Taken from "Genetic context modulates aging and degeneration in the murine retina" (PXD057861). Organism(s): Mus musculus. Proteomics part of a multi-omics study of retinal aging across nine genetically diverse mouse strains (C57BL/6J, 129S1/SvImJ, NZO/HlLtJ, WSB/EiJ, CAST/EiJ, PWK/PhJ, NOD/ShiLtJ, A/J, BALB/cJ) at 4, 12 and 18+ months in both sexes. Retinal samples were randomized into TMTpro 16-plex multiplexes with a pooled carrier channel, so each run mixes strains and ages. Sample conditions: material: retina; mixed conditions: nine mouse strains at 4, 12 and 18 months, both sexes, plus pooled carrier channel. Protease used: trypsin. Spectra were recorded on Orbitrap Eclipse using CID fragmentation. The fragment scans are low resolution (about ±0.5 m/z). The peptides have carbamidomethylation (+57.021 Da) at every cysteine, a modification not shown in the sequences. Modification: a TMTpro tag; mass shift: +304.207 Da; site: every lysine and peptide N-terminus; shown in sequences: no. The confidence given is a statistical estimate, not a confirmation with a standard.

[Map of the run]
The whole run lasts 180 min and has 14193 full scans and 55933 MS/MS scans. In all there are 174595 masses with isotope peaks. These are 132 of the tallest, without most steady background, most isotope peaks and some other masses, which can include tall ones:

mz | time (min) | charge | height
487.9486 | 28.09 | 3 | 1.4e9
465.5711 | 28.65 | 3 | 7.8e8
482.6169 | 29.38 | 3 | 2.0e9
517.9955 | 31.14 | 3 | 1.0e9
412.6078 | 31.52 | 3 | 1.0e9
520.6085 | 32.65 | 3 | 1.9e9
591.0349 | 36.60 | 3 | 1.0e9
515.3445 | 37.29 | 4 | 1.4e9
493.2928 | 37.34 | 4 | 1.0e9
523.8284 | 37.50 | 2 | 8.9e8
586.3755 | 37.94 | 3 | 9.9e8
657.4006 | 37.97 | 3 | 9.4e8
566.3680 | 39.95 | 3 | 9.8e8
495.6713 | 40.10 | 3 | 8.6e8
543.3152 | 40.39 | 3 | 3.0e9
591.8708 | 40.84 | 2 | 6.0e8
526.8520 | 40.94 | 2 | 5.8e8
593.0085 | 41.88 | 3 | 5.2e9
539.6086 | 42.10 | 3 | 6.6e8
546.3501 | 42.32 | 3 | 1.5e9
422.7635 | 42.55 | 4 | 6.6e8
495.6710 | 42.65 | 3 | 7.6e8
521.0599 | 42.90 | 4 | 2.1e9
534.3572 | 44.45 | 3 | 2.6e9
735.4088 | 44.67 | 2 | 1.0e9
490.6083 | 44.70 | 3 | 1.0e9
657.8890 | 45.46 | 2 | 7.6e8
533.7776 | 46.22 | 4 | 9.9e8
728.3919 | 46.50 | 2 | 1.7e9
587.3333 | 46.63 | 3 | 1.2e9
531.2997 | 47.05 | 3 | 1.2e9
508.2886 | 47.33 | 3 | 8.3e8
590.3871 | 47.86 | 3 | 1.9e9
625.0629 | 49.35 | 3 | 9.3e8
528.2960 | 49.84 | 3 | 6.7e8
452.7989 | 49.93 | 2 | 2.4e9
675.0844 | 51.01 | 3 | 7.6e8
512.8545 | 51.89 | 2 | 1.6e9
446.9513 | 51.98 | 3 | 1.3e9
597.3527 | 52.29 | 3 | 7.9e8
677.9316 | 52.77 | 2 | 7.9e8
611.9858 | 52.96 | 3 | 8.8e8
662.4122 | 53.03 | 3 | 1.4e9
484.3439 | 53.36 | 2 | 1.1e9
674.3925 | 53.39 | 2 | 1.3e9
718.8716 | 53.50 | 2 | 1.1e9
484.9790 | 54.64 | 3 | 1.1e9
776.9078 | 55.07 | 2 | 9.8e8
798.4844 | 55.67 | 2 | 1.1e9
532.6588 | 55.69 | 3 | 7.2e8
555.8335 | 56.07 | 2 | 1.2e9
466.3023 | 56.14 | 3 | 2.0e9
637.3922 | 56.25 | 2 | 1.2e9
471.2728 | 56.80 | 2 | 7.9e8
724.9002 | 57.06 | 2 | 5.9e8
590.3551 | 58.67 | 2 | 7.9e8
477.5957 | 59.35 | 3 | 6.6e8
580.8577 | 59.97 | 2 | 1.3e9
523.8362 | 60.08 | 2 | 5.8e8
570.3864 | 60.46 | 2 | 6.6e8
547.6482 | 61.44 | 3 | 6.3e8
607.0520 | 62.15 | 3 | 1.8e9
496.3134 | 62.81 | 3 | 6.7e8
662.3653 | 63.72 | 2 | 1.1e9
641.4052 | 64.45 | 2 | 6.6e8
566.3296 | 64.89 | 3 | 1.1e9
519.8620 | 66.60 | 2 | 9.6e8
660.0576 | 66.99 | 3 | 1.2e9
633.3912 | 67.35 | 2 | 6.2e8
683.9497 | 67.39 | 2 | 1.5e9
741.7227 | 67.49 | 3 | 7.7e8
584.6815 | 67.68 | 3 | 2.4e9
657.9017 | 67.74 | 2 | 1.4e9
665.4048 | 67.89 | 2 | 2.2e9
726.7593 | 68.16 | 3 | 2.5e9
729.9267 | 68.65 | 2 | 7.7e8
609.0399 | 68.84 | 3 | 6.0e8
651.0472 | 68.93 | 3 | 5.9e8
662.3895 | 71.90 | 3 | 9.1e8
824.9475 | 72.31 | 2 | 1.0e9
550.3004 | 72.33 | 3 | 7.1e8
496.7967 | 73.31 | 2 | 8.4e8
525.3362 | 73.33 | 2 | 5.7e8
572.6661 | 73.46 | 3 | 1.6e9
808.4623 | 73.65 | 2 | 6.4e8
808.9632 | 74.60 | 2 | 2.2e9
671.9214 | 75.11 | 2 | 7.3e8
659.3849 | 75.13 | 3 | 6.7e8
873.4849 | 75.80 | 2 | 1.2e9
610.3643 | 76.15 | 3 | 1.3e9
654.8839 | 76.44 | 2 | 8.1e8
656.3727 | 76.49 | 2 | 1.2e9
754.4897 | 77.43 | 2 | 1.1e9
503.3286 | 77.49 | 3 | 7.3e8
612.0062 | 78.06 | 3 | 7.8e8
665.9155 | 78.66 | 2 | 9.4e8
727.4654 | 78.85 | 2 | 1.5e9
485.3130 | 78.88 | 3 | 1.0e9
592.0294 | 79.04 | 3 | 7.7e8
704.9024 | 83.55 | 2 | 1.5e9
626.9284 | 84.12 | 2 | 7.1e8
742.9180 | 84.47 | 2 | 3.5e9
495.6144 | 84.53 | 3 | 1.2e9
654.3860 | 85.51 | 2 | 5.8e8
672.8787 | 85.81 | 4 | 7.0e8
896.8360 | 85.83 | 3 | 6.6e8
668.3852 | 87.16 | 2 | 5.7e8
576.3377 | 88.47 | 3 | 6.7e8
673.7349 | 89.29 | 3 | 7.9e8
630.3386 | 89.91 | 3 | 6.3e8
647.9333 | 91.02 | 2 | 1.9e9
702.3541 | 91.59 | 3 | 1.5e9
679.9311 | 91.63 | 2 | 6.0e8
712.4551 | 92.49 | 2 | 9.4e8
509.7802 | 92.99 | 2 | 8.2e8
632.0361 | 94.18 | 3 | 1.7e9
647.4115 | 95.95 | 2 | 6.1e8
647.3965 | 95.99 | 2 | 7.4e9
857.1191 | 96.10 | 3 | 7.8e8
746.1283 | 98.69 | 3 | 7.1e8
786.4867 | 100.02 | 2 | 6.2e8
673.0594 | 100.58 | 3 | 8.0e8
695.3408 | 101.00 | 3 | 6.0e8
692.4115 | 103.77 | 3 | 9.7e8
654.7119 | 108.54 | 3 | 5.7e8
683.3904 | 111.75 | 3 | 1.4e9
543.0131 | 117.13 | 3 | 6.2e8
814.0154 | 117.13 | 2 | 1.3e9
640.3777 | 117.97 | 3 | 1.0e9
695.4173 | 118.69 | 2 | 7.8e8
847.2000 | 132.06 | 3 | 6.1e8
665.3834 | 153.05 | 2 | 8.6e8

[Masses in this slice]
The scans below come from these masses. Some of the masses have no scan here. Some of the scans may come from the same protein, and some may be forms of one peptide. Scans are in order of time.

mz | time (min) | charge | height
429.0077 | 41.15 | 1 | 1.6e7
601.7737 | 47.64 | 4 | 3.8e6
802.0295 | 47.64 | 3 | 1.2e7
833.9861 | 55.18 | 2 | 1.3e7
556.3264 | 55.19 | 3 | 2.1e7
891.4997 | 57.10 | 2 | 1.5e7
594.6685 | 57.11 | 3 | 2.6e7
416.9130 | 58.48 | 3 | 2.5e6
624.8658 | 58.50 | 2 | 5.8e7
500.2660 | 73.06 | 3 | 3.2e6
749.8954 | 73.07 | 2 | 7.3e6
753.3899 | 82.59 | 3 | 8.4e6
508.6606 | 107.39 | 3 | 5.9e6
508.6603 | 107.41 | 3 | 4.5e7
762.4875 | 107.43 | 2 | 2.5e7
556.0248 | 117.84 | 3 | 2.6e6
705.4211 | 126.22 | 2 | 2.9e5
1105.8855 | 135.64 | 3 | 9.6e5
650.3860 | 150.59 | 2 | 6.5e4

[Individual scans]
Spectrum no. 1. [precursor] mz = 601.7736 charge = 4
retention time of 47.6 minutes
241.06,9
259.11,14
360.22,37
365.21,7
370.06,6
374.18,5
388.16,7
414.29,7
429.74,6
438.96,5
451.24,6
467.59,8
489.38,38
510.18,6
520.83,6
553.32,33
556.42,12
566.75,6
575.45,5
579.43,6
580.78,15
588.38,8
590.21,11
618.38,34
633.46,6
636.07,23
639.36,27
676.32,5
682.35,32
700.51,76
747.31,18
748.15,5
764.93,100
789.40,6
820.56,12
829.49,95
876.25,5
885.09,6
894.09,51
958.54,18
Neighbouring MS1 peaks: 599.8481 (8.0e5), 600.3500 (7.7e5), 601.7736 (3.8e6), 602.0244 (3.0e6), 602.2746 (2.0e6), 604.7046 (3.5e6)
Fragment assignments:
m/z 360.22: y(3) +GQR
m/z 489.38: y(4) +E
m/z 618.38: y(5) +E
m/z 747.31: y(6) +E
m/z 374.18: y(6)++
m/z 876.25: y(7) +E
m/z 438.96: y(7)++
m/z 636.07: b(8)++
m/z 700.51: b(9)++ +E
m/z 764.93: b(10)++ +E
m/z 829.49: b(11)++ +E
m/z 894.09: b(12)++ +E
m/z 958.54: b(13)++ +E
m/z 820.56: b(11)-H2O++
m/z 885.09: b(12)-H2O++
m/z 748.15: y(6) M+1
Peptide call: DLIHDQDEEEEEEEGQR (90%)
Source protein: NSFL1 cofactor p47 (Nsfl1c, Q9CZ44)

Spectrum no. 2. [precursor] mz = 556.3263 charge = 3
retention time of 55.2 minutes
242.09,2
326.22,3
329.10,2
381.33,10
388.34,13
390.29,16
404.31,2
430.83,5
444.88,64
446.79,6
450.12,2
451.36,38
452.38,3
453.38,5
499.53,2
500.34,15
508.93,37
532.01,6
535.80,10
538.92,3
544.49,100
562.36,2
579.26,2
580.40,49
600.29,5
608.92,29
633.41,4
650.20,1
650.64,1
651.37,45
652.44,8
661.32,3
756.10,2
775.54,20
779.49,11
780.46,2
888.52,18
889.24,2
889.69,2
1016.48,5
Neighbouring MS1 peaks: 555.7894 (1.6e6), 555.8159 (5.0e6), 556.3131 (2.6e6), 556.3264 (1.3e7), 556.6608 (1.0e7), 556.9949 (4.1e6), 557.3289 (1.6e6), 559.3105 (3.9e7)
Fragment assignments:
m/z 451.36: y(1) +K
m/z 580.40: y(2) +E
m/z 651.37: y(3) +A
m/z 326.22: y(3)++
m/z 779.49: y(4) +Q
m/z 390.29: y(4)++
m/z 446.79: y(5)++ +L
m/z 404.31: b(1) +V
m/z 661.32: b(3) +QE
m/z 775.54: b(4) +N
m/z 388.34: b(4)++
m/z 888.52: b(5) +L
m/z 444.88: b(5)++
m/z 1016.48: b(6) +Q
m/z 508.93: b(6)++
m/z 544.49: b(7)++ +A
m/z 608.92: b(8)++ +E
m/z 381.33: y(4)-H2O++
m/z 535.80: b(7)-H2O++ or b(7)-NH3++
m/z 452.38: y(1) M+1
m/z 652.44: y(3) M+1
m/z 780.46: y(4) M+1
Peptide call: VQENLQAEK (99%)
Source protein: Rod cGMP-specific 3',5'-cyclic phosphodiesterase subunit alpha (Pde6a, P27664)

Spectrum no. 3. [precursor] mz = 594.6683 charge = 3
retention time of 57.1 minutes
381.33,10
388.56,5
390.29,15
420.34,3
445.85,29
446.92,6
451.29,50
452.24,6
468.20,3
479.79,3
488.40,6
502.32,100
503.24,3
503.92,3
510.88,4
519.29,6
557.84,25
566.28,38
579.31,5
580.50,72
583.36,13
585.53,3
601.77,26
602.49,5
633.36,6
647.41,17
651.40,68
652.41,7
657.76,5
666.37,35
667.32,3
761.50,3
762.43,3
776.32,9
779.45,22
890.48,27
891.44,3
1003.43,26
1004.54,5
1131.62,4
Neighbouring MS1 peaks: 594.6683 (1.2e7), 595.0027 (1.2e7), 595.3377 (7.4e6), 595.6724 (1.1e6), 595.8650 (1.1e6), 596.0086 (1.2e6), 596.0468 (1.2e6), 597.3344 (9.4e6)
Against scan 2, the neutral mass is about 115.03 Da heavier. The peaks in common include scan 2's y(1), y(2), y(3), y(4) and y(4)++. Shifted by that mass, divided by the ion's charge: scan 2's b(1) to 519.29 (b(2) here), b(3) to 776.32 (b(4) here), b(4) to 890.48 (b(5) here), b(4)++ to 445.85 (b(5)++ here), b(5) to 1003.43 (b(6) here).
Fragment assignments:
m/z 451.29: y(1) +K
m/z 580.50: y(2) +E
m/z 651.40: y(3) +A
m/z 779.45: y(4) +Q
m/z 390.29: y(4)++
m/z 503.92: y(6)++ +NL
m/z 420.34: b(1) +D
m/z 519.29: b(2) +V
m/z 647.41: b(3) +Q
m/z 776.32: b(4) +E
m/z 890.48: b(5) +N
m/z 445.85: b(5)++
m/z 1003.43: b(6) +L
m/z 502.32: b(6)++
m/z 1131.62: b(7) +Q
m/z 566.28: b(7)++
m/z 601.77: b(8)++ +A
m/z 666.37: b(9)++ +E
m/z 633.36: y(3)-H2O
m/z 761.50: y(4)-H2O
m/z 452.24: y(1) M+1
m/z 652.41: y(3) M+1
m/z 891.44: b(5) M+1
m/z 1004.54: b(6) M+1
Peptide call: DVQENLQAEK (99%)
Source protein: Rod cGMP-specific 3',5'-cyclic phosphodiesterase subunit alpha (Pde6a, P27664)

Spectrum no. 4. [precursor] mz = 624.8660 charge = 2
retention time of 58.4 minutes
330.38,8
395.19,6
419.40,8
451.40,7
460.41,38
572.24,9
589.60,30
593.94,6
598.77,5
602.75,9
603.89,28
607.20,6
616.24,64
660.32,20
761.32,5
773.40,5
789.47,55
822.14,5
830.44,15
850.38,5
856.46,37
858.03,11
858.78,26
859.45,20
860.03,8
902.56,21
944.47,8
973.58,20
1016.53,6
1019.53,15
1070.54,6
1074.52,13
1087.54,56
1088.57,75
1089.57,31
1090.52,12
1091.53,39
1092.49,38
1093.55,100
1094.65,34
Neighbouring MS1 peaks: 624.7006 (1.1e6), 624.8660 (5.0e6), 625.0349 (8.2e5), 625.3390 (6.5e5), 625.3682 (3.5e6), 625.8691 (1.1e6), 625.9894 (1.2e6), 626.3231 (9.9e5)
Fragment assignments:
m/z 460.41: y(4)
m/z 773.40: y(7) +IAE
m/z 830.44: y(8) +G
m/z 419.40: b(1) +N
m/z 789.47: b(5)
m/z 902.56: b(6) +L
m/z 973.58: b(7) +A
m/z 1074.52: b(8) +T
m/z 761.32: a(5)
m/z 572.24: b(3)-NH3 or y(5)-NH3
m/z 589.60: y(5) or b(3)
m/z 660.32: y(6) or b(4)
m/z 616.24: prec-H2O++
Peptide call: NGIAELATR (99%)
Source protein: Rod cGMP-specific 3',5'-cyclic phosphodiesterase subunit alpha (Pde6a, P27664) (or a close relative)

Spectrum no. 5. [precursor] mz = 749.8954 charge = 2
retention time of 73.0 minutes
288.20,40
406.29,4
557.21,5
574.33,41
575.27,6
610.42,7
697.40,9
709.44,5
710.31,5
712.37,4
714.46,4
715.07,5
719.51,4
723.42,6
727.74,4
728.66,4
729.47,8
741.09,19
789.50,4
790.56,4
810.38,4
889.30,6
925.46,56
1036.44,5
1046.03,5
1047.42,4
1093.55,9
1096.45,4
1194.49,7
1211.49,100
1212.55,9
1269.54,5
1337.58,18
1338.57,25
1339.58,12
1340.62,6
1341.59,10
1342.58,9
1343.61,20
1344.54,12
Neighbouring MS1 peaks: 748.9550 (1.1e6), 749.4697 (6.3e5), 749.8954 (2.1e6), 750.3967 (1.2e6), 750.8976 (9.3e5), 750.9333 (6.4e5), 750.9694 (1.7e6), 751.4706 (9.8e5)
Fragment assignments:
m/z 288.20: y(2) +LR
m/z 574.33: y(5) +NGD
m/z 889.30: y(8) +SLD
m/z 1036.44: y(9) +F
m/z 1093.55: y(10) +G
m/z 406.29: b(1) +T
m/z 610.42: b(3) +GF
m/z 697.40: b(4) +S
m/z 810.38: b(5) +L
m/z 925.46: b(6) +D
m/z 1096.45: b(8) +NG
m/z 1211.49: b(9) +D
m/z 557.21: y(5)-NH3
m/z 1194.49: b(9)-NH3
m/z 741.09: prec-H2O++
m/z 575.27: y(5) M+1
m/z 1212.55: b(9) M+1
Peptide call: TGFSLDNGDLR (99%)
Source protein: NSFL1 cofactor p47 (Nsfl1c, Q9CZ44)

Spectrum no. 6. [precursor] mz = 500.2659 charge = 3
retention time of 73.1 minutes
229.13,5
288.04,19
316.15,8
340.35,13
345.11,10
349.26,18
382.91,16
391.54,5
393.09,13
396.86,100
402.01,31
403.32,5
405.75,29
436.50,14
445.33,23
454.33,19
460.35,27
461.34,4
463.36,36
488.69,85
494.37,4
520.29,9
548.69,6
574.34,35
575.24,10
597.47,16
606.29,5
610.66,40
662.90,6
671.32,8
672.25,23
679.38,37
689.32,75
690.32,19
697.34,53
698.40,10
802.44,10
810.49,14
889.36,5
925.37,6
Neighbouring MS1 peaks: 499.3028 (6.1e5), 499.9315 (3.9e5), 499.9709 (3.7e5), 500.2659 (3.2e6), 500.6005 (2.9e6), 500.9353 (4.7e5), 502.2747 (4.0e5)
The same neutral mass as scan 5, at another charge and at about the same time. Recurring here: scan 5's b(4), b(5), b(6), y(5) and y(8).
Fragment assignments:
m/z 403.32: y(3) +DLR
m/z 460.35: y(4) +G
m/z 574.34: y(5) +N
m/z 689.32: y(6) +D
m/z 345.11: y(6)++
m/z 802.44: y(7) +L
m/z 402.01: y(7)++
m/z 889.36: y(8) +S
m/z 697.34: b(4)
m/z 349.26: b(4)++
m/z 810.49: b(5) +L
m/z 405.75: b(5)++
m/z 925.37: b(6) +D
m/z 520.29: b(7)++ +N
m/z 548.69: b(8)++ +G
m/z 606.29: b(9)++ +D
m/z 662.90: b(10)++ +L
m/z 671.32: y(6)-H2O
m/z 679.38: b(4)-H2O
m/z 396.86: b(5)-H2O++
m/z 454.33: b(6)-H2O++
m/z 597.47: b(9)-H2O++
m/z 288.04: y(2) or y(5)++
m/z 445.33: y(8)++ or b(2)-H2O
m/z 463.36: b(2) or b(6)++
m/z 494.37: prec-H2O+++
m/z 461.34: y(4) M+1
m/z 575.24: y(5) M+1
m/z 690.32: y(6) M+1
m/z 698.40: b(4) M+1
Peptide call: TGFSLDNGDLR (99%)
Source protein: NSFL1 cofactor p47 (Nsfl1c, Q9CZ44)

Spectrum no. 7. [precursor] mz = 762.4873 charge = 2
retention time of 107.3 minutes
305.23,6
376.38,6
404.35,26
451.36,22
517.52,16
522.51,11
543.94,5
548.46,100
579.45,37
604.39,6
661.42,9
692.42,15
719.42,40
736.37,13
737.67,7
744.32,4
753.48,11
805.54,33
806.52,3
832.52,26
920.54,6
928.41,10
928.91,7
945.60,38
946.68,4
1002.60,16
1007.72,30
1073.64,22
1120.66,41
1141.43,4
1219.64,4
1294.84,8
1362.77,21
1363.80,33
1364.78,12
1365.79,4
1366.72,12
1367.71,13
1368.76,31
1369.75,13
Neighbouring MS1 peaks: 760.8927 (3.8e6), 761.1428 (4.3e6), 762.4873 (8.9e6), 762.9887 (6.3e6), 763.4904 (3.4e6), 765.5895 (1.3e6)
Fragment assignments:
m/z 451.36: y(1) +K
m/z 522.51: y(2) +A
m/z 579.45: y(3) +G
m/z 692.42: y(4) +L
m/z 805.54: y(5) +L
m/z 920.54: y(6) +D
m/z 1007.72: y(7) +S
m/z 1120.66: y(8) +I
m/z 404.35: b(1) +V
m/z 517.52: b(2) +I
m/z 604.39: b(3) +S
m/z 719.42: b(4) +D
m/z 832.52: b(5) +L
m/z 945.60: b(6) +L
m/z 1002.60: b(7) +G
m/z 1073.64: b(8) +A
m/z 376.38: a(1)
m/z 753.48: prec-H2O++
m/z 806.52: y(5) M+1
m/z 946.68: b(6) M+1
Peptide call: VISDLLGAK (99%)
Source protein: Rod cGMP-specific 3',5'-cyclic phosphodiesterase subunit alpha (Pde6a, P27664)

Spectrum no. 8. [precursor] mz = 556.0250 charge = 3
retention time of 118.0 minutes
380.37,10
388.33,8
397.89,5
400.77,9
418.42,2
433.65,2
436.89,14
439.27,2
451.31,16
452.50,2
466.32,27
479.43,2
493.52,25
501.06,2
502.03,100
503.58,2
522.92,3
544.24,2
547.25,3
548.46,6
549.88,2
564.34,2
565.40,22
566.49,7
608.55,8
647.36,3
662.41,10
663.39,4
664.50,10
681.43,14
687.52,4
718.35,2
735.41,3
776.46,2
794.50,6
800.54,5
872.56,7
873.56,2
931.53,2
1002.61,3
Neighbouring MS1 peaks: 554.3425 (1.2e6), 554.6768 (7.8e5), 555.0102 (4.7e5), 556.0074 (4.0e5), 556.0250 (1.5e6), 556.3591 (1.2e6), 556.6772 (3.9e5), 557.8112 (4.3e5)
Fragment assignments:
m/z 451.31: y(1) +K
m/z 565.40: y(2) +N
m/z 664.50: y(3) +V
m/z 735.41: y(4) +A
m/z 687.52: b(4)
m/z 800.54: b(5) +I
m/z 400.77: b(5)++
m/z 931.53: b(6) +M
m/z 466.32: b(6)++
m/z 1002.61: b(7) +A
m/z 502.03: b(7)++
m/z 608.55: b(9)++ +VN
m/z 452.50: y(1) M+1
m/z 566.49: y(2) M+1
Peptide call: VVAIIMAVNK (99%)
Source protein: Rod cGMP-specific 3',5'-cyclic phosphodiesterase subunit alpha (Pde6a, P27664)

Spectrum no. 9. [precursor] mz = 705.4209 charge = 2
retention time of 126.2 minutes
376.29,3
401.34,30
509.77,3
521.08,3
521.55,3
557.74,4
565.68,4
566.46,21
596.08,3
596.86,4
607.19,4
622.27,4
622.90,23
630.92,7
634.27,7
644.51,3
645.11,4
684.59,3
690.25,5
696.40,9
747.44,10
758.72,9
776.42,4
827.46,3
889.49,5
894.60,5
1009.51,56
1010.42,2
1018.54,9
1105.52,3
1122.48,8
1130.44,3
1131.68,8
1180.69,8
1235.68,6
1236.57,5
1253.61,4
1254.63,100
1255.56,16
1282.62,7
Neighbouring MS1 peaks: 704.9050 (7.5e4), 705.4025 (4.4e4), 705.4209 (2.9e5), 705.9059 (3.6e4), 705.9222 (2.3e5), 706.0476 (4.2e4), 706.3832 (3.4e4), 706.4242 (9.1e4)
Fragment assignments:
m/z 401.34: y(3) +LLR
m/z 776.42: y(6) +IFD
m/z 889.49: y(7) +I
m/z 1018.54: y(8) +E
m/z 509.77: y(8)++
m/z 634.27: b(3) +SEI
m/z 747.44: b(4) +I
m/z 894.60: b(5) +F
m/z 1009.51: b(6) +D
m/z 1122.48: b(7) +L
m/z 1235.68: b(8) +L
m/z 1105.52: b(7)-NH3
m/z 696.40: prec-H2O++
m/z 1010.42: b(6) M+1
Peptide call: SEIIFDLLR (99%)
Source protein: Rod cGMP-specific 3',5'-cyclic phosphodiesterase subunit alpha (Pde6a, P27664)

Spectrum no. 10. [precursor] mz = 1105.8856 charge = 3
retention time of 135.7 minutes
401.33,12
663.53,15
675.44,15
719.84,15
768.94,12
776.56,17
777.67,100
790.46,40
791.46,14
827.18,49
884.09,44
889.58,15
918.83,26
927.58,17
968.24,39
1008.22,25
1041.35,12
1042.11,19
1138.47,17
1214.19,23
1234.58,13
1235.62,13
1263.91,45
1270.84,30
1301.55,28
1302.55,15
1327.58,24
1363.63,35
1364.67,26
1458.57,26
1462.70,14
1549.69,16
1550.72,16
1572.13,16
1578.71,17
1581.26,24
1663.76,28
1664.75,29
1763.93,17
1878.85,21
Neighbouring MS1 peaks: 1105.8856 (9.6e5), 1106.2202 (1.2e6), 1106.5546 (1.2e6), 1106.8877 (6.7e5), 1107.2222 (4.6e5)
Fragment assignments:
m/z 401.33: y(3) +LLR
m/z 889.58: y(7)
m/z 1234.58: y(10) +ESE
m/z 1363.63: y(11) +E
m/z 1462.70: y(12) +V
m/z 1549.69: y(13) +S
m/z 1663.76: y(14) +N
m/z 1008.22: y(17)++ +HDV
m/z 1263.91: y(21)++
m/z 675.44: b(4)
m/z 790.46: b(5) +D
m/z 1138.47: b(8) +FSN
m/z 1301.55: b(9) +Y
m/z 719.84: b(10)++ +H
m/z 777.67: b(11)++ +D
m/z 827.18: b(12)++ +V
m/z 884.09: b(13)++ +N
m/z 927.58: b(14)++ +S
m/z 1041.35: b(16)++ +VE
m/z 1214.19: b(19)++ +ESE
m/z 1270.84: b(20)++ +I
m/z 1327.58: b(21)++ +I
m/z 1458.57: b(23)++ +FD
m/z 918.83: b(14)-NH3++ or b(14)-H2O++
m/z 791.46: b(5) M+1
m/z 1302.55: b(9) M+1
m/z 1364.67: y(11) M+1
m/z 1550.72: y(13) M+1
m/z 1664.75: y(14) M+1
Peptide call: EAAVDFSNYHDVNSVEESEIIFDLLR (99%)
Source protein: Rod cGMP-specific 3',5'-cyclic phosphodiesterase subunit alpha (Pde6a, P27664)

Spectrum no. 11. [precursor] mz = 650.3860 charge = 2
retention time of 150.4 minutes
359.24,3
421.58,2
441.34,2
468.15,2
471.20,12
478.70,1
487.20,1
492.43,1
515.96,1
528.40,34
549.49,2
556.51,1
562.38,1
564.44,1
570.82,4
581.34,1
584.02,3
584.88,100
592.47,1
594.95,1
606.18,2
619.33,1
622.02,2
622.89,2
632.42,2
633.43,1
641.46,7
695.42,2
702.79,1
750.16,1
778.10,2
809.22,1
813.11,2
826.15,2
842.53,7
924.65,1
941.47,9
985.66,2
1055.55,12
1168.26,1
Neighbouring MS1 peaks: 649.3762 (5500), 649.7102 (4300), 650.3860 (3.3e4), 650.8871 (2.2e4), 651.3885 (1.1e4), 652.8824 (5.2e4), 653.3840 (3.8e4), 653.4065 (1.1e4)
Fragment assignments:
m/z 359.24: y(3) +NLI
m/z 842.53: b(4)
m/z 941.47: b(5) +V
m/z 1055.55: b(6) +N
m/z 441.34: y(4)-NH3
m/z 641.46: prec-H2O++
Peptide call: YLNFVNLI (99%)
Source protein: Rod cGMP-specific 3',5'-cyclic phosphodiesterase subunit alpha (Pde6a, P27664)

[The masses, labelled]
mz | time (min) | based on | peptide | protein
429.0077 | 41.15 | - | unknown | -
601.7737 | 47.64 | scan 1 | DLIHDQDEEEEEEEGQR | Nsfl1c
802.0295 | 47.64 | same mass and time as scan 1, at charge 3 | DLIHDQDEEEEEEEGQR | Nsfl1c
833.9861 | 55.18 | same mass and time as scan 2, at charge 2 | VQENLQAEK | Pde6a
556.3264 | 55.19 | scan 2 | VQENLQAEK | Pde6a
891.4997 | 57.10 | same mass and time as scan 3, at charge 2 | DVQENLQAEK | Pde6a
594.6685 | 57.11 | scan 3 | DVQENLQAEK | Pde6a
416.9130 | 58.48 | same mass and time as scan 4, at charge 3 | NGIAELATR | Pde6a (or a close relative)
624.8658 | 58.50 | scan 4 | NGIAELATR | Pde6a (or a close relative)
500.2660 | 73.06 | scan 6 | TGFSLDNGDLR | Nsfl1c
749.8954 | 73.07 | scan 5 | TGFSLDNGDLR | Nsfl1c
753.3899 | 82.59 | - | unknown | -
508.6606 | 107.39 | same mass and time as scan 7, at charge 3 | VISDLLGAK | Pde6a
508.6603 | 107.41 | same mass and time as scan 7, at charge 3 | VISDLLGAK | Pde6a
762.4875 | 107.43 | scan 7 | VISDLLGAK | Pde6a
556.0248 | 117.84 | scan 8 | VVAIIMAVNK | Pde6a
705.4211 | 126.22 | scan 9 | SEIIFDLLR | Pde6a
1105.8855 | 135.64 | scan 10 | EAAVDFSNYHDVNSVEESEIIFDLLR | Pde6a
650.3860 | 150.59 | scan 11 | YLNFVNLI | Pde6a

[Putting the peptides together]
- Scans 1, 5 and 6: 2 peptides of NSFL1 cofactor p47 (Nsfl1c, Q9CZ44). These scans cover residues 77-93 and 189-199 of its 370 residues.
- Scans 2, 3, 4, 7, 8, 9, 10 and 11: 8 peptides of Rod cGMP-specific 3',5'-cyclic phosphodiesterase subunit alpha (Pde6a, P27664). These scans cover residues 32-76, 103-111, 188-197 and 214-221 of its 859 residues. 1 of the peptides could also come from a close relative.